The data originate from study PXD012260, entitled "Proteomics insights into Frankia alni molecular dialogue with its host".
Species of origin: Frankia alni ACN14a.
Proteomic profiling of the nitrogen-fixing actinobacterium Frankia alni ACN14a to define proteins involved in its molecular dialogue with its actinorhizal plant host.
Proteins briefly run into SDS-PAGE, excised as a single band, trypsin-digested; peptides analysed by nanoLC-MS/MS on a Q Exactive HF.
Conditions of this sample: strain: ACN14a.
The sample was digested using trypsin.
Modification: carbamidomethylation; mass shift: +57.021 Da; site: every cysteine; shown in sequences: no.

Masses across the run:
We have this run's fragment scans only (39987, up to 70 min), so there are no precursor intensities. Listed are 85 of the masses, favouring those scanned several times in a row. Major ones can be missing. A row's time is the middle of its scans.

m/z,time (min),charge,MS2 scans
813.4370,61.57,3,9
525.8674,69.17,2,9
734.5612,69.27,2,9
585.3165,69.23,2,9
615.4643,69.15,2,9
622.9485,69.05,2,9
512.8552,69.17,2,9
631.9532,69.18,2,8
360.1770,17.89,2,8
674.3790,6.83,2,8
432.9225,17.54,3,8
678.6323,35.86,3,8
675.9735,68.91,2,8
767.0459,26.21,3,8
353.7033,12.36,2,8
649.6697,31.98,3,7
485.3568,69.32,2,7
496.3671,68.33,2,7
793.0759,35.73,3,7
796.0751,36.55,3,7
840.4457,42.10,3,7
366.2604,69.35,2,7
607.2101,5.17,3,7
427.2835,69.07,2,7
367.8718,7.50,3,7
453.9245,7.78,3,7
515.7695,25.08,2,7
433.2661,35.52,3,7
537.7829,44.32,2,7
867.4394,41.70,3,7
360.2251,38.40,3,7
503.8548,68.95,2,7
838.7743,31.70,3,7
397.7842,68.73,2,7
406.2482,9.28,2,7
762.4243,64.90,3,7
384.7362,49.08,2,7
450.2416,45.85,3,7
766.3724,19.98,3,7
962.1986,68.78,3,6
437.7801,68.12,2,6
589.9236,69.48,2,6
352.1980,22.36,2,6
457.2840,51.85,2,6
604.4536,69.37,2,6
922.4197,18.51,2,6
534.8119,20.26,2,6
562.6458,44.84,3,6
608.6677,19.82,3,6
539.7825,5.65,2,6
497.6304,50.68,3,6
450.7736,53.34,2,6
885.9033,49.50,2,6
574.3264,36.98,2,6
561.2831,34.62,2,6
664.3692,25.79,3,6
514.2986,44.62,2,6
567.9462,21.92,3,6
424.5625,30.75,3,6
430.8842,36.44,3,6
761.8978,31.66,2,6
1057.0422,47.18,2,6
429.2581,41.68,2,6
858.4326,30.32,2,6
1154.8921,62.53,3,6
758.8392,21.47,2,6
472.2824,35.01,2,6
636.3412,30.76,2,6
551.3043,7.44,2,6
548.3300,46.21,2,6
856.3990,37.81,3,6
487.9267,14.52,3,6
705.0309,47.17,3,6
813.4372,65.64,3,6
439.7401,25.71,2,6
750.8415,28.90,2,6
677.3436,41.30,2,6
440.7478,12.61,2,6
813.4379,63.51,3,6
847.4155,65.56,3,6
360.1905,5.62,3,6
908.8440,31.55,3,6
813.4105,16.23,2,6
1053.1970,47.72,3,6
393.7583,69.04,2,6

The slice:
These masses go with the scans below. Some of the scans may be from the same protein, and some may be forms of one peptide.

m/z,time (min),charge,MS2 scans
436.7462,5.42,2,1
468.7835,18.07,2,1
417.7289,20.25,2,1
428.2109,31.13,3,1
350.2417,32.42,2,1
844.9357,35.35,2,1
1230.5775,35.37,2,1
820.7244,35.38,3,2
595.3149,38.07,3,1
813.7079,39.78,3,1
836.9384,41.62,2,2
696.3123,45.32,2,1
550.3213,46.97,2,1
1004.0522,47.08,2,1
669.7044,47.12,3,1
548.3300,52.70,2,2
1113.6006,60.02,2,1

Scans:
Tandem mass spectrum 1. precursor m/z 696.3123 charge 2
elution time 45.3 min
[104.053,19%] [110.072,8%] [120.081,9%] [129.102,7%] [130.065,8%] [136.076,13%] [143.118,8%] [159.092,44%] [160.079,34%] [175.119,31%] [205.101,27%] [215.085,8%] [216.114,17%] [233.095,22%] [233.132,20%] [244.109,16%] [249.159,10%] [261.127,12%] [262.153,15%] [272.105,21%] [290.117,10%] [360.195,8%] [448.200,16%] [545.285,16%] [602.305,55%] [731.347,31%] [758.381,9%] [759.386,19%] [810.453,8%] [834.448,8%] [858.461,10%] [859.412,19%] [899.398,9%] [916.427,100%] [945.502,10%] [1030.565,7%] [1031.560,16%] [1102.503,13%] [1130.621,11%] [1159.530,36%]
Proposed sequence: MTGWGQEGPWSR
Confidence: secure, 99%
Labelled peaks:
[104.053,19%] [imm(M)] [110.072,8%] [n/a] [120.081,9%] [n/a] [129.102,7%] [n/a] [130.065,8%] [n/a] [136.076,13%] [n/a] [143.118,8%] [n/a] [159.092,44%] [imm(W)] [160.079,34%] [n/a] [175.119,31%] [y1] [205.101,27%] [a2] [215.085,8%] [b2-H2O] [216.114,17%] [GW-CO internal] [233.095,22%] [b2] [233.132,20%] [n/a] [244.109,16%] [GW internal] [249.159,10%] [n/a] [261.127,12%] [n/a] [262.153,15%] [y2] [272.105,21%] [b3-H2O] [290.117,10%] [b3] [360.195,8%] [n/a] [448.200,16%] [n/a] [545.285,16%] [y4] [602.305,55%] [y5] [731.347,31%] [y6] [758.381,9%] [n/a] [759.386,19%] [n/a] [810.453,8%] [n/a] [834.448,8%] [n/a] [858.461,10%] [n/a] [859.412,19%] [y7] [899.398,9%] [y8-NH3] [916.427,100%] [y8] [945.502,10%] [n/a] [1030.565,7%] [n/a] [1031.560,16%] [n/a] [1102.503,13%] [y9] [1130.621,11%] [n/a] [1159.530,36%] [y10]

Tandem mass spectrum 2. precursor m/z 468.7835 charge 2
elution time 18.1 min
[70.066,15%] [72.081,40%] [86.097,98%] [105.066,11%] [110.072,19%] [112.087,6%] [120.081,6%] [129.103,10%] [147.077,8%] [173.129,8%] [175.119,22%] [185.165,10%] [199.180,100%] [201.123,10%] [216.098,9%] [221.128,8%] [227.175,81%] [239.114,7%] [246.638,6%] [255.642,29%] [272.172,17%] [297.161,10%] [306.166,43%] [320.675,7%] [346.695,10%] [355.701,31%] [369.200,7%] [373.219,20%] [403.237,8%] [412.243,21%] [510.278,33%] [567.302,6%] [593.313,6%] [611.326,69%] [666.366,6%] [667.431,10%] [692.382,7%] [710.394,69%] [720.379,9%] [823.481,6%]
Proposed sequence: LLVTHTPR
Confidence: secure, 99%
Labelled peaks:
[70.066,15%] [imm(P)] [72.081,40%] [imm(V)] [86.097,98%] [imm(L/I)] [105.066,11%] [n/a] [110.072,19%] [imm(H)] [112.087,6%] [imm(R-NH3)] [120.081,6%] [n/a] [129.103,10%] [n/a] [147.077,8%] [n/a] [173.129,8%] [VT-CO internal] [175.119,22%] [y1] [185.165,10%] [n/a] [199.180,100%] [a2] [201.123,10%] [VT internal] [216.098,9%] [n/a] [221.128,8%] [n/a] [227.175,81%] [b2] [239.114,7%] [TH internal] [246.638,6%] [y4-H2O++] [255.642,29%] [y4++] [272.172,17%] [y2] [297.161,10%] [y5-H2O++] [306.166,43%] [y5++] [320.675,7%] [n/a] [346.695,10%] [y6-H2O++] [355.701,31%] [y6++] [369.200,7%] [n/a] [373.219,20%] [y3] [403.237,8%] [y7-H2O++] [412.243,21%] [y7++] [510.278,33%] [y4] [567.302,6%] [n/a] [593.313,6%] [y5-H2O] [611.326,69%] [y5] [666.366,6%] [n/a] [667.431,10%] [n/a] [692.382,7%] [y6-H2O] [710.394,69%] [y6] [720.379,9%] [n/a] [823.481,6%] [y7]

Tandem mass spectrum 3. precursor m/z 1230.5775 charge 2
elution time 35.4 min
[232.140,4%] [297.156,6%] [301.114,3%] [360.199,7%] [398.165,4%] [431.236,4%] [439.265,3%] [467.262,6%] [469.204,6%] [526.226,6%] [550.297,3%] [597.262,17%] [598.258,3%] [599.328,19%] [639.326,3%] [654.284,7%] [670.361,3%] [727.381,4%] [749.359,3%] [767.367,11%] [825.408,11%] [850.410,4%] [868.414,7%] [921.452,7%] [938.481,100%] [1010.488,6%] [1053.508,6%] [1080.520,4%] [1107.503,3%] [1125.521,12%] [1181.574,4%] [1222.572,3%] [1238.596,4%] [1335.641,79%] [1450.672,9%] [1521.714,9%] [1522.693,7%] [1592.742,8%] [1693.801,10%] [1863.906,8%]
Proposed sequence: AGGDPAGAGLTAADPGGADPGGGAPAAGAGR
Confidence: secure, 99%
Labelled peaks:
[232.140,4%] [y2] [297.156,6%] [PAGA internal] [301.114,3%] [b4] [360.199,7%] [y4] [398.165,4%] [b5] [431.236,4%] [y5] [439.265,3%] [n/a] [467.262,6%] [PAGAGL internal] [469.204,6%] [b6] [526.226,6%] [b7] [550.297,3%] [n/a] [597.262,17%] [b8] [598.258,3%] [n/a] [599.328,19%] [y7] [639.326,3%] [n/a] [654.284,7%] [b9] [670.361,3%] [y8] [727.381,4%] [y9] [749.359,3%] [b10-H2O] [767.367,11%] [b10] [825.408,11%] [n/a] [850.410,4%] [b11-H2O] [868.414,7%] [b11] [921.452,7%] [b12-H2O] [938.481,100%] [y12] [1010.488,6%] [b13] [1053.508,6%] [y13] [1080.520,4%] [y27++] [1107.503,3%] [b14-H2O] [1125.521,12%] [b14] [1181.574,4%] [y15] [1222.572,3%] [b15] [1238.596,4%] [y16] [1335.641,79%] [y17] [1450.672,9%] [y18] [1521.714,9%] [y19] [1522.693,7%] [b19] [1592.742,8%] [y20] [1693.801,10%] [y21] [1863.906,8%] [y23]

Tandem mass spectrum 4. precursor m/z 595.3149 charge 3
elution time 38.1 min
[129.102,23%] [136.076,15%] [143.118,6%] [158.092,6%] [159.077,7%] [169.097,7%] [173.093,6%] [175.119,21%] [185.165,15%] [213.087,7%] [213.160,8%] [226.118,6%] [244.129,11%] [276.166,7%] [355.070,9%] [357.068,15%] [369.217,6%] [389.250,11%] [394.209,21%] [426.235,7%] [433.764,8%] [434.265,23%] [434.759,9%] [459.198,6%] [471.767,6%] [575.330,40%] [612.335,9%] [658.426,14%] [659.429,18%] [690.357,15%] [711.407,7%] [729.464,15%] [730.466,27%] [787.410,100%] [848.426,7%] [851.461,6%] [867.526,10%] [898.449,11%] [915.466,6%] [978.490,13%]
Proposed sequence: VDKPATVGTQPDWLTR
Confidence: secure, 99%
Labelled peaks:
[129.102,23%] [n/a] [136.076,15%] [n/a] [143.118,6%] [n/a] [158.092,6%] [y1-NH3] [159.077,7%] [GT internal] [169.097,7%] [PA internal] [173.093,6%] [AT internal] [175.119,21%] [y1] [185.165,15%] [n/a] [213.087,7%] [PD internal] [213.160,8%] [n/a] [226.118,6%] [QP internal] [244.129,11%] [DK internal] [276.166,7%] [y2] [355.070,9%] [n/a] [357.068,15%] [n/a] [369.217,6%] [n/a] [389.250,11%] [y3] [394.209,21%] [y6++] [426.235,7%] [b9-H2O++] [433.764,8%] [n/a] [434.265,23%] [n/a] [434.759,9%] [n/a] [459.198,6%] [n/a] [471.767,6%] [n/a] [575.330,40%] [y4] [612.335,9%] [b6] [658.426,14%] [n/a] [659.429,18%] [n/a] [690.357,15%] [y5] [711.407,7%] [b7] [729.464,15%] [n/a] [730.466,27%] [n/a] [787.410,100%] [y6] [848.426,7%] [n/a] [851.461,6%] [b9-H2O] [867.526,10%] [n/a] [898.449,11%] [y7-NH3] [915.466,6%] [y7] [978.490,13%] [n/a]

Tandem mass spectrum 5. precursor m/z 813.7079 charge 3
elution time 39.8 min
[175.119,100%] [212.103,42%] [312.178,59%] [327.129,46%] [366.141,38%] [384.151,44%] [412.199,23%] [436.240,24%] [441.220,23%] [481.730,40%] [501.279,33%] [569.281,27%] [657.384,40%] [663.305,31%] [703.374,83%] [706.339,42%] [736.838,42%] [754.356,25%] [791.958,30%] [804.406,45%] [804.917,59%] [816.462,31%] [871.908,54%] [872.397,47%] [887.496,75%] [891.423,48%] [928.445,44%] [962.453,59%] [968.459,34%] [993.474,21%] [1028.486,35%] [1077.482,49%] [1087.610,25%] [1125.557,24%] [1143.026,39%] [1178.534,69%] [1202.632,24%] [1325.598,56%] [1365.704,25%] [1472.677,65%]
Proposed sequence: GPGGDAELNGVFFTDAGQHQEHR
Confidence: secure, 99%
Labelled peaks:
[175.119,100%] [y1] [212.103,42%] [b3] [312.178,59%] [y2] [327.129,46%] [PGGD internal] [366.141,38%] [b5-H2O] [384.151,44%] [b5] [412.199,23%] [n/a] [436.240,24%] [n/a] [441.220,23%] [y3] [481.730,40%] [y8++] [501.279,33%] [n/a] [569.281,27%] [y4] [657.384,40%] [n/a] [663.305,31%] [y11++] [703.374,83%] [n/a] [706.339,42%] [y5] [736.838,42%] [y12++] [754.356,25%] [n/a] [791.958,30%] [n/a] [804.406,45%] [n/a] [804.917,59%] [n/a] [816.462,31%] [n/a] [871.908,54%] [y15++] [872.397,47%] [n/a] [887.496,75%] [n/a] [891.423,48%] [y7] [928.445,44%] [y16++] [962.453,59%] [y8] [968.459,34%] [n/a] [993.474,21%] [n/a] [1028.486,35%] [y18++] [1077.482,49%] [y9] [1087.610,25%] [n/a] [1125.557,24%] [n/a] [1143.026,39%] [y21++] [1178.534,69%] [y10] [1202.632,24%] [n/a] [1325.598,56%] [y11] [1365.704,25%] [n/a] [1472.677,65%] [y12]

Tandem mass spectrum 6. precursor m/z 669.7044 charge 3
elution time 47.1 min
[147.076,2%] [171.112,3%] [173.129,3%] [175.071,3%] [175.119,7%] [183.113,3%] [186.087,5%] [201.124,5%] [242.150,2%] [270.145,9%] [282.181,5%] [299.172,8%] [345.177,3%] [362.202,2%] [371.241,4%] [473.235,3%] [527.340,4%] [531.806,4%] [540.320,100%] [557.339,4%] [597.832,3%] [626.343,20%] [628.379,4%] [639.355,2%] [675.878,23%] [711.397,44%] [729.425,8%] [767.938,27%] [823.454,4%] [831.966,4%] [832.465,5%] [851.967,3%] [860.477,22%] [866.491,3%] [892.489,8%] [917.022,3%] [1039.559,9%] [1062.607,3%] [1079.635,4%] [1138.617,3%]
Proposed sequence: SSLGQLAVGDPVNLERPVR
Confidence: secure, 99%
Labelled peaks:
[147.076,2%] [a2] [171.112,3%] [LG internal] [173.129,3%] [n/a] [175.071,3%] [b2] [175.119,7%] [y1] [183.113,3%] [n/a] [186.087,5%] [GQ internal] [201.124,5%] [n/a] [242.150,2%] [QL internal] [270.145,9%] [b3-H2O] [282.181,5%] [n/a] [299.172,8%] [LGQ internal] [345.177,3%] [b4] [362.202,2%] [n/a] [371.241,4%] [y3] [473.235,3%] [b5] [527.340,4%] [y4] [531.806,4%] [y9-NH3++] [540.320,100%] [y9++] [557.339,4%] [n/a] [597.832,3%] [y10++] [626.343,20%] [y11++] [628.379,4%] [n/a] [639.355,2%] [n/a] [675.878,23%] [y12++] [711.397,44%] [y13++] [729.425,8%] [n/a] [767.938,27%] [y14++] [823.454,4%] [y15-NH3++] [831.966,4%] [y15++] [832.465,5%] [y15++ 13C] [851.967,3%] [y16-NH3++] [860.477,22%] [y16++] [866.491,3%] [y7-NH3] [892.489,8%] [n/a] [917.022,3%] [y17++] [1039.559,9%] [n/a] [1062.607,3%] [y9-NH3] [1079.635,4%] [y9] [1138.617,3%] [n/a]
Likely also present: VTVFYTAPTAIR [z=2] - b2 201.12 | y5 557.34 | y6 628.38 | y7 729.43 | y8 892.49 | y9 1039.56

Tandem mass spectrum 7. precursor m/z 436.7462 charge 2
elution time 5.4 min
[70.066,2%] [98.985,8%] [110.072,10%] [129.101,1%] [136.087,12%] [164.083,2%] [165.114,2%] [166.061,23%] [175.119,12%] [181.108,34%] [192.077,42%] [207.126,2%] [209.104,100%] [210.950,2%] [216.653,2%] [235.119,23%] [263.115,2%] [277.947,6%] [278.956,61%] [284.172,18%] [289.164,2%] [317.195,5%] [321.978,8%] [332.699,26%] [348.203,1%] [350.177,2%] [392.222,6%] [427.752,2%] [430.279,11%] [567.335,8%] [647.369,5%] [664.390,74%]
Proposed sequence: AHPHLAAR
Confidence: secure, 99%
Labelled peaks:
[70.066,2%] [imm(P)] [98.985,8%] [n/a] [110.072,10%] [imm(H)] [129.101,1%] [n/a] [136.087,12%] [n/a] [164.083,2%] [n/a] [165.114,2%] [n/a] [166.061,23%] [n/a] [175.119,12%] [y1] [181.108,34%] [a2] [192.077,42%] [n/a] [207.126,2%] [HP-CO internal] [209.104,100%] [b2] [210.950,2%] [n/a] [216.653,2%] [n/a] [235.119,23%] [HP internal] [263.115,2%] [n/a] [277.947,6%] [n/a] [278.956,61%] [n/a] [284.172,18%] [y5++] [289.164,2%] [n/a] [317.195,5%] [y3] [321.978,8%] [n/a] [332.699,26%] [y6++] [348.203,1%] [PHL internal] [350.177,2%] [n/a] [392.222,6%] [n/a] [427.752,2%] [n/a] [430.279,11%] [y4] [567.335,8%] [y5] [647.369,5%] [y6-NH3] [664.390,74%] [y6]

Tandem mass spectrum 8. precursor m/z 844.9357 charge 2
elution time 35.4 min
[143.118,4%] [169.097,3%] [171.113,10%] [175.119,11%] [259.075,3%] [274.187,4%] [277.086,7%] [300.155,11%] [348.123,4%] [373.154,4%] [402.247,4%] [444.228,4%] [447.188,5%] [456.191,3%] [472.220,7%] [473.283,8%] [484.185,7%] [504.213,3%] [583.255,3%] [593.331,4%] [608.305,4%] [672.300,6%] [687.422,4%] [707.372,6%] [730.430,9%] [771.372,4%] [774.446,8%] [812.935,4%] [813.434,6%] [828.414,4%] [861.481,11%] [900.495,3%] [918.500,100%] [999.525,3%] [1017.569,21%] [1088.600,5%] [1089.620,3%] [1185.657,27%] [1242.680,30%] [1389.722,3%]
Proposed sequence: VAEM[Oxidation]GPAVGSSTLAQVR
Confidence: secure, 99%
Labelled peaks:
[143.118,4%] [a2] [169.097,3%] [PA internal] [171.113,10%] [b2] [175.119,11%] [y1] [259.075,3%] [EM[Oxidation]-H2O internal] [274.187,4%] [y2] [277.086,7%] [EM[Oxidation] internal] [300.155,11%] [b3] [348.123,4%] [AEM[Oxidation] internal] [373.154,4%] [M[Oxidation]GPA internal] [402.247,4%] [y3] [444.228,4%] [n/a] [447.188,5%] [b4] [456.191,3%] [n/a] [472.220,7%] [n/a] [473.283,8%] [y4] [484.185,7%] [n/a] [504.213,3%] [b5] [583.255,3%] [b6-H2O] [593.331,4%] [y12++] [608.305,4%] [b7-CH4SO] [672.300,6%] [b7] [687.422,4%] [y6] [707.372,6%] [b8-CH4SO] [730.430,9%] [n/a] [771.372,4%] [b8] [774.446,8%] [y7] [812.935,4%] [precursor-CH4SO++] [813.434,6%] [precursor-CH4SO++ 13C] [828.414,4%] [n/a] [861.481,11%] [y8] [900.495,3%] [y9-H2O] [918.500,100%] [y9] [999.525,3%] [n/a] [1017.569,21%] [y10] [1088.600,5%] [y11] [1089.620,3%] [n/a] [1185.657,27%] [y12] [1242.680,30%] [y13] [1389.722,3%] [y14]

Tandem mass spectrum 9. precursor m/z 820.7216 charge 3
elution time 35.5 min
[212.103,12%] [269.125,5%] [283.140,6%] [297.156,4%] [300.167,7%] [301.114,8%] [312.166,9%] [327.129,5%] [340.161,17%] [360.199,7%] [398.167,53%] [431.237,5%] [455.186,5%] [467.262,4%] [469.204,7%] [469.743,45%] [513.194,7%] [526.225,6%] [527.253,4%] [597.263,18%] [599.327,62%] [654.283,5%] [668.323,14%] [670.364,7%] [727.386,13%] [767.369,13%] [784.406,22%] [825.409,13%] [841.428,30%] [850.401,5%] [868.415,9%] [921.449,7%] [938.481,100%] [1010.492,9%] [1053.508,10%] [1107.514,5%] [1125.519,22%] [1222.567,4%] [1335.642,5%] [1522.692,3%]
Same neutral mass as scan 3, at another charge and at about the same time. Shared peaks include scan 3's y4, y5, y7, y8, y9, y12, y13 and y17.
Proposed sequence: AGGDPAGAGLTAADPGGADPGGGAPAAGAGR
Confidence: secure, 99%
Labelled peaks:
[212.103,12%] [PGG internal] [269.125,5%] [PGGG internal] [283.140,6%] [PGGA internal] [297.156,4%] [PAGA internal] [300.167,7%] [y7++] [301.114,8%] [b4] [312.166,9%] [n/a] [327.129,5%] [GGDP internal] [340.161,17%] [PGGGA internal] [360.199,7%] [y4] [398.167,53%] [b5] [431.237,5%] [y5] [455.186,5%] [n/a] [467.262,4%] [PAGAGL internal] [469.204,7%] [b6] [469.743,45%] [y12++] [513.194,7%] [n/a] [526.225,6%] [b7] [527.253,4%] [y13++] [597.263,18%] [b8] [599.327,62%] [y7] [654.283,5%] [b9] [668.323,14%] [y17++] [670.364,7%] [y8] [727.386,13%] [y9] [767.369,13%] [b10] [784.406,22%] [y10] [825.409,13%] [n/a] [841.428,30%] [y11] [850.401,5%] [b11-H2O] [868.415,9%] [b11] [921.449,7%] [b12-H2O] [938.481,100%] [y12] [1010.492,9%] [b13] [1053.508,10%] [y13] [1107.514,5%] [b14-H2O] [1125.519,22%] [b14] [1222.567,4%] [b15] [1335.642,5%] [y17] [1522.692,3%] [n/a]

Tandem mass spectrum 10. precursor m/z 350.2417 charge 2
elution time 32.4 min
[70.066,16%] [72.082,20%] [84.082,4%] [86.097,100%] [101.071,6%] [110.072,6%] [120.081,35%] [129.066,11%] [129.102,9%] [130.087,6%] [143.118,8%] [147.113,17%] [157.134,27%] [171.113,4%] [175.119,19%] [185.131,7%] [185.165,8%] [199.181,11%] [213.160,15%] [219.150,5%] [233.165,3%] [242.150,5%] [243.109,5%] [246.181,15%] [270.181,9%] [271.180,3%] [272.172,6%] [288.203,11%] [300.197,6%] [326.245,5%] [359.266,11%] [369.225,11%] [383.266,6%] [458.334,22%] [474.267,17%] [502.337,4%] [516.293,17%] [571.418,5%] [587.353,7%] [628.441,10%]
Proposed sequence: AGIVLVK
Confidence: secure, 99%
Labelled peaks:
[70.066,16%] [n/a] [72.082,20%] [imm(V)] [84.082,4%] [imm(K-NH3)] [86.097,100%] [imm(L/I)] [101.071,6%] [a2] [110.072,6%] [n/a] [120.081,35%] [n/a] [129.066,11%] [b2] [129.102,9%] [y1-H2O] [130.087,6%] [y1-NH3] [143.118,8%] [GI-CO internal] [147.113,17%] [y1] [157.134,27%] [n/a] [171.113,4%] [GI internal] [175.119,19%] [n/a] [185.131,7%] [n/a] [185.165,8%] [IV-CO internal] [199.181,11%] [n/a] [213.160,15%] [IV internal] [219.150,5%] [n/a] [233.165,3%] [n/a] [242.150,5%] [b3] [243.109,5%] [n/a] [246.181,15%] [y2] [270.181,9%] [GIV internal] [271.180,3%] [n/a] [272.172,6%] [n/a] [288.203,11%] [n/a] [300.197,6%] [n/a] [326.245,5%] [IVL internal] [359.266,11%] [y3] [369.225,11%] [n/a] [383.266,6%] [GIVL internal] [458.334,22%] [y4] [474.267,17%] [n/a] [502.337,4%] [n/a] [516.293,17%] [n/a] [571.418,5%] [y5] [587.353,7%] [n/a] [628.441,10%] [y6]

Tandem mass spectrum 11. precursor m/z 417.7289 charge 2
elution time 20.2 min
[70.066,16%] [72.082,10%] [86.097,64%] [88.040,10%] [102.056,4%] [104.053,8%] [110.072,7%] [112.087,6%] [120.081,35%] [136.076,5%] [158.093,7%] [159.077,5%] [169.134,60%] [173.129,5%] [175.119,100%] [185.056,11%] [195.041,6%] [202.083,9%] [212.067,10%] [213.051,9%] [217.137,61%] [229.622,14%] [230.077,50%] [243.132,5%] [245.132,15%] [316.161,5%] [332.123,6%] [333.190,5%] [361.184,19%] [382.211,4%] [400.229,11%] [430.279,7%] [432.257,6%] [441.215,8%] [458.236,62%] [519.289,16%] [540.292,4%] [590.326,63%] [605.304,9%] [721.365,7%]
Proposed sequence: IMASVSAR
Confidence: secure, 99%
Labelled peaks:
[70.066,16%] [n/a] [72.082,10%] [imm(V)] [86.097,64%] [imm(L/I)] [88.040,10%] [n/a] [102.056,4%] [n/a] [104.053,8%] [imm(M)] [110.072,7%] [n/a] [112.087,6%] [imm(R-NH3)] [120.081,35%] [n/a] [136.076,5%] [n/a] [158.093,7%] [y1-NH3] [159.077,5%] [AS internal] [169.134,60%] [n/a] [173.129,5%] [n/a] [175.119,100%] [y1] [185.056,11%] [n/a] [195.041,6%] [n/a] [202.083,9%] [n/a] [212.067,10%] [n/a] [213.051,9%] [n/a] [217.137,61%] [a2] [229.622,14%] [n/a] [230.077,50%] [n/a] [243.132,5%] [n/a] [245.132,15%] [b2] [316.161,5%] [y3-NH3] [332.123,6%] [n/a] [333.190,5%] [y3] [361.184,19%] [y7++] [382.211,4%] [n/a] [400.229,11%] [n/a] [430.279,7%] [n/a] [432.257,6%] [y4] [441.215,8%] [n/a] [458.236,62%] [n/a] [519.289,16%] [y5] [540.292,4%] [n/a] [590.326,63%] [y6] [605.304,9%] [n/a] [721.365,7%] [y7]

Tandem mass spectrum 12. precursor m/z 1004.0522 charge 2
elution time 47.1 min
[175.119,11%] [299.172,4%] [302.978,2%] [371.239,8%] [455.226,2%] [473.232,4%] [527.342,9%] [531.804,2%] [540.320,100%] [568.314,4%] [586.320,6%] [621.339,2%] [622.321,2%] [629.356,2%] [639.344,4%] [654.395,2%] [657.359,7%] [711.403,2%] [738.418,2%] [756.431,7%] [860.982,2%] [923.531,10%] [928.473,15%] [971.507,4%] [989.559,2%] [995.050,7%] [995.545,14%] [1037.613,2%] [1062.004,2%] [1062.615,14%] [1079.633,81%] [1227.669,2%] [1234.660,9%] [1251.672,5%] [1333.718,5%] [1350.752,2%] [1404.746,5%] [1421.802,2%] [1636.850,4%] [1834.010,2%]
Same neutral mass as scan 6, in a different charge state and at about the same time. Recurring here: scan 6's b5, y1, y3, y4, y9, y9++ and y13++.
Proposed sequence: SSLGQLAVGDPVNLERPVR
Confidence: probable, 90%
Labelled peaks:
[175.119,11%] [y1] [299.172,4%] [LGQ internal] [302.978,2%] [n/a] [371.239,8%] [y3] [455.226,2%] [b5-H2O] [473.232,4%] [b5] [527.342,9%] [y4] [531.804,2%] [y9-NH3++] [540.320,100%] [y9++] [568.314,4%] [b6-H2O] [586.320,6%] [b6] [621.339,2%] [n/a] [622.321,2%] [n/a] [629.356,2%] [n/a] [639.344,4%] [b7-H2O] [654.395,2%] [n/a] [657.359,7%] [b7] [711.403,2%] [y13++] [738.418,2%] [b8-H2O] [756.431,7%] [b8] [860.982,2%] [n/a] [923.531,10%] [n/a] [928.473,15%] [b10] [971.507,4%] [n/a] [989.559,2%] [n/a] [995.050,7%] [precursor-H2O++] [995.545,14%] [precursor-NH3++] [1037.613,2%] [n/a] [1062.004,2%] [n/a] [1062.615,14%] [y9-NH3] [1079.633,81%] [y9] [1227.669,2%] [n/a] [1234.660,9%] [y11-NH3] [1251.672,5%] [y11] [1333.718,5%] [b14-H2O] [1350.752,2%] [y12] [1404.746,5%] [y13-NH3] [1421.802,2%] [y13] [1636.850,4%] [b16] [1834.010,2%] [n/a]

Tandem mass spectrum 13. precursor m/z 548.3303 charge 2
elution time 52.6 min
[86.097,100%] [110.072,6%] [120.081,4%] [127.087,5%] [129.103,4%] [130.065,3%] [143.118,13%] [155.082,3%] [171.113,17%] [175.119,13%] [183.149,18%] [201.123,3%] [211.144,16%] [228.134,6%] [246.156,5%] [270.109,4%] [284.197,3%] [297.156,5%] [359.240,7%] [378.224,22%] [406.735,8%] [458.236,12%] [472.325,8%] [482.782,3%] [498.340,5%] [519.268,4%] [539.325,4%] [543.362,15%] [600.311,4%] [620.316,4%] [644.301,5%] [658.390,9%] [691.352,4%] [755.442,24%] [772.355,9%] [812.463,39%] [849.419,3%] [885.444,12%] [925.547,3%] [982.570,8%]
Proposed sequence: LGLGPDALLAR
Confidence: secure, 99%
Labelled peaks:
[86.097,100%] [imm(L/I)] [110.072,6%] [n/a] [120.081,4%] [n/a] [127.087,5%] [GP-CO internal] [129.103,4%] [n/a] [130.065,3%] [n/a] [143.118,13%] [a2] [155.082,3%] [GP internal] [171.113,17%] [b2] [175.119,13%] [y1] [183.149,18%] [n/a] [201.123,3%] [n/a] [211.144,16%] [n/a] [228.134,6%] [GLG internal] [246.156,5%] [y2] [270.109,4%] [GPD internal] [284.197,3%] [b3] [297.156,5%] [n/a] [359.240,7%] [y3] [378.224,22%] [y7++] [406.735,8%] [y8++] [458.236,12%] [n/a] [472.325,8%] [y4] [482.782,3%] [y10-H2O++] [498.340,5%] [n/a] [519.268,4%] [n/a] [539.325,4%] [precursor-H2O++] [543.362,15%] [y5] [600.311,4%] [n/a] [620.316,4%] [n/a] [644.301,5%] [n/a] [658.390,9%] [y6] [691.352,4%] [n/a] [755.442,24%] [y7] [772.355,9%] [n/a] [812.463,39%] [y8] [849.419,3%] [n/a] [885.444,12%] [n/a] [925.547,3%] [y9] [982.570,8%] [y10]

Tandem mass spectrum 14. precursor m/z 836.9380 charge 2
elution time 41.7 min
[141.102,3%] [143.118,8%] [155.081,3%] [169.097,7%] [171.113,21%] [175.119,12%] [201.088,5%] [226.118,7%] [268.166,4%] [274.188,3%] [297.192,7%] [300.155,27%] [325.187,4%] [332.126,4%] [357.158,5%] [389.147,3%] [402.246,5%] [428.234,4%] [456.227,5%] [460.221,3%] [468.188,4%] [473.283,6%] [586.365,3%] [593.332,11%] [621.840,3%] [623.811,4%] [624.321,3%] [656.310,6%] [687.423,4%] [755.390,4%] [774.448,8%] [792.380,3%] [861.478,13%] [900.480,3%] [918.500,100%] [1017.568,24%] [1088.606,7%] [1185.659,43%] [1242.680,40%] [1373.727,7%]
Compared with scan 8, this peptide measures about 16.00 Da lighter. Recurring here: scan 8's y7, y8, y9, y10, y11, y12, y12++ and y13. Shifted by that mass: scan 8's b7 to 656.31, y14 to 1373.73.
Proposed sequence: VAEMGPAVGSSTLAQVR
Confidence: secure, 99%
Labelled peaks:
[141.102,3%] [PA-CO internal] [143.118,8%] [a2] [155.081,3%] [GP internal] [169.097,7%] [PA internal] [171.113,21%] [b2] [175.119,12%] [y1] [201.088,5%] [AE internal] [226.118,7%] [GPA internal] [268.166,4%] [PAV internal] [274.188,3%] [y2] [297.192,7%] [n/a] [300.155,27%] [b3] [325.187,4%] [GPAV internal] [332.126,4%] [AEM internal] [357.158,5%] [MGPA internal] [389.147,3%] [AEMG internal] [402.246,5%] [y3] [428.234,4%] [n/a] [456.227,5%] [n/a] [460.221,3%] [n/a] [468.188,4%] [n/a] [473.283,6%] [y4] [586.365,3%] [y5] [593.332,11%] [y12++] [621.840,3%] [y13++] [623.811,4%] [n/a] [624.321,3%] [n/a] [656.310,6%] [b7] [687.423,4%] [n/a] [755.390,4%] [n/a] [774.448,8%] [y7] [792.380,3%] [n/a] [861.478,13%] [y8] [900.480,3%] [n/a] [918.500,100%] [y9] [1017.568,24%] [y10] [1088.606,7%] [y11] [1185.659,43%] [y12] [1242.680,40%] [y13] [1373.727,7%] [y14]

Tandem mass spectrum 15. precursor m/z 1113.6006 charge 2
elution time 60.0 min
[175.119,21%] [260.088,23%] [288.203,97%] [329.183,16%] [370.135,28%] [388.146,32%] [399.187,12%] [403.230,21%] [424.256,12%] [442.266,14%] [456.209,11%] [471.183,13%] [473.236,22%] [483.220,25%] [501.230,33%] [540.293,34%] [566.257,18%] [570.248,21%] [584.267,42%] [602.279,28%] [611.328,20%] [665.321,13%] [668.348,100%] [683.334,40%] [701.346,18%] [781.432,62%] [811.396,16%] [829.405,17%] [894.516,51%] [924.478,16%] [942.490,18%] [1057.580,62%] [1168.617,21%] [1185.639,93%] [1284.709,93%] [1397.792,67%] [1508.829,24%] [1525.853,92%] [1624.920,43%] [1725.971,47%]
Proposed sequence: unknown

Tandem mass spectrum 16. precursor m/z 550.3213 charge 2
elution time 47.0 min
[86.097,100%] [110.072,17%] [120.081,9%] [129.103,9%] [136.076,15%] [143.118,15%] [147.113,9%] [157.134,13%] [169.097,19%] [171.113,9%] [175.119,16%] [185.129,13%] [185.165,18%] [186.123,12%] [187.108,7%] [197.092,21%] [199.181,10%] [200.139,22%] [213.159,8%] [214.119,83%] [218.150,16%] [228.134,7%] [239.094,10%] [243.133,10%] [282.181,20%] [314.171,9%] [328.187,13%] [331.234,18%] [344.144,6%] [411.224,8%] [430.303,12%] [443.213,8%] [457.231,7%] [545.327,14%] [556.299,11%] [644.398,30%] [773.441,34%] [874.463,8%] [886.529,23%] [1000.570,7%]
Proposed sequence: VNIEVDVLAK
Confidence: secure, 99%
Labelled peaks:
[86.097,100%] [imm(L/I)] [110.072,17%] [n/a] [120.081,9%] [n/a] [129.103,9%] [y1-H2O] [136.076,15%] [n/a] [143.118,15%] [n/a] [147.113,9%] [y1] [157.134,13%] [LA-CO internal] [169.097,19%] [n/a] [171.113,9%] [n/a] [175.119,16%] [n/a] [185.129,13%] [LA internal] [185.165,18%] [VL-CO internal] [186.123,12%] [a2] [187.108,7%] [n/a] [197.092,21%] [b2-NH3] [199.181,10%] [n/a] [200.139,22%] [y2-H2O] [213.159,8%] [VL internal] [214.119,83%] [b2] [218.150,16%] [y2] [228.134,7%] [NI internal] [239.094,10%] [n/a] [243.133,10%] [IE internal] [282.181,20%] [n/a] [314.171,9%] [VDV internal] [328.187,13%] [DVL internal] [331.234,18%] [y3] [344.144,6%] [EVD internal] [411.224,8%] [n/a] [430.303,12%] [y4] [443.213,8%] [EVDV internal] [457.231,7%] [IEVD internal] [545.327,14%] [y5] [556.299,11%] [n/a] [644.398,30%] [y6] [773.441,34%] [y7] [874.463,8%] [n/a] [886.529,23%] [y8] [1000.570,7%] [y9]

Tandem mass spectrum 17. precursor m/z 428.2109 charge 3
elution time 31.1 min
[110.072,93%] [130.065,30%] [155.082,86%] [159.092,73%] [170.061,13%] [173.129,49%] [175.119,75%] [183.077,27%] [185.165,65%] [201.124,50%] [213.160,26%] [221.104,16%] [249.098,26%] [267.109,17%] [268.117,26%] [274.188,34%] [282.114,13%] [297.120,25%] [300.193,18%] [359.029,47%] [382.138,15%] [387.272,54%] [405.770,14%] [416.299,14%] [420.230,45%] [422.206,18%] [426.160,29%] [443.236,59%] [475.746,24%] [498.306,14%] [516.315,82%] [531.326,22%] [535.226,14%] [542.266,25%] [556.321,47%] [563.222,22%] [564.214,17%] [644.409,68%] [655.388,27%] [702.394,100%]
Proposed sequence: QADEHWEIVR
Confidence: secure, 99%
Labelled peaks:
[110.072,93%] [imm(H)] [130.065,30%] [n/a] [155.082,86%] [n/a] [159.092,73%] [imm(W)] [170.061,13%] [n/a] [173.129,49%] [n/a] [175.119,75%] [y1] [183.077,27%] [b2-NH3] [185.165,65%] [IV-CO internal] [201.124,50%] [n/a] [213.160,26%] [IV internal] [221.104,16%] [n/a] [249.098,26%] [EH-H2O internal] [267.109,17%] [EH internal] [268.117,26%] [n/a] [274.188,34%] [y2] [282.114,13%] [b5-H2O++] [297.120,25%] [b3-H2O] [300.193,18%] [n/a] [359.029,47%] [n/a] [382.138,15%] [DEH internal] [387.272,54%] [y3] [405.770,14%] [n/a] [416.299,14%] [n/a] [420.230,45%] [y6++] [422.206,18%] [precursor-H2O+++] [426.160,29%] [b4-H2O] [443.236,59%] [n/a] [475.746,24%] [y7-H2O++] [498.306,14%] [y4-H2O] [516.315,82%] [y4] [531.326,22%] [n/a] [535.226,14%] [n/a] [542.266,25%] [y8++] [556.321,47%] [n/a] [563.222,22%] [b5-H2O] [564.214,17%] [n/a] [644.409,68%] [n/a] [655.388,27%] [n/a] [702.394,100%] [y5]

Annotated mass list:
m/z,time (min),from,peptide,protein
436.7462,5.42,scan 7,AHPHLAAR,Fatty acid-CoA racemase (Q0RGH8)
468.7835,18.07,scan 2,LLVTHTPR,SUF system FeS cluster assembly SufBD core domain-containing protein (Q0RH30)
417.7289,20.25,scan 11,IMASVSAR,SUF system FeS cluster assembly SufBD core domain-containing protein (Q0RH30)
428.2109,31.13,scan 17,QADEHWEIVR,ribC
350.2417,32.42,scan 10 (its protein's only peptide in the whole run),AGIVLVK,ADP/GDP-polyphosphate phosphotransferase (Q0RCK8) (rests on one peptide)
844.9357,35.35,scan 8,VAEM[Oxidation]GPAVGSSTLAQVR,Fatty acid-CoA racemase (Q0RGH8)
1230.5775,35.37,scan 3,AGGDPAGAGLTAADPGGADPGGGAPAAGAGR,ribC
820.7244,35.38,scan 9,AGGDPAGAGLTAADPGGADPGGGAPAAGAGR,ribC
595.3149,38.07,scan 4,VDKPATVGTQPDWLTR,Fatty acid-CoA racemase (Q0RGH8)
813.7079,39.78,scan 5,GPGGDAELNGVFFTDAGQHQEHR,SUF system FeS cluster assembly SufBD core domain-containing protein (Q0RH30)
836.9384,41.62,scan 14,VAEMGPAVGSSTLAQVR,Fatty acid-CoA racemase (Q0RGH8)
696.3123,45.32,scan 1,MTGWGQEGPWSR,Fatty acid-CoA racemase (Q0RGH8)
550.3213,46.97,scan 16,VNIEVDVLAK,ribC
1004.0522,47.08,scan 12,SSLGQLAVGDPVNLERPVR,ribC
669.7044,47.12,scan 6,SSLGQLAVGDPVNLERPVR,ribC
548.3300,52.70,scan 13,LGLGPDALLAR,Fatty acid-CoA racemase (Q0RGH8)
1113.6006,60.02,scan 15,unknown,-

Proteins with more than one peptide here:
- Scans 1, 4, 7, 8, 13 and 14: 5 peptides of Fatty acid-CoA racemase (FRAAL4768, Q0RGH8). These scans cover residues 24-39, 79-89, 98-109, 295-302 and 327-343 of its 352 residues.
- Scans 2, 5 and 11: 3 peptides of SUF system FeS cluster assembly SufBD core domain-containing protein (FRAAL4562, Q0RH30). These scans cover residues 217-247 and 366-373 of its 404 residues.
- Scans 3, 6, 9, 12, 16 and 17: 4 peptides of Riboflavin synthase (ribC, Q0RF93). These scans cover residues 45-75, 100-118, 142-151 and 214-223 of its 240 residues.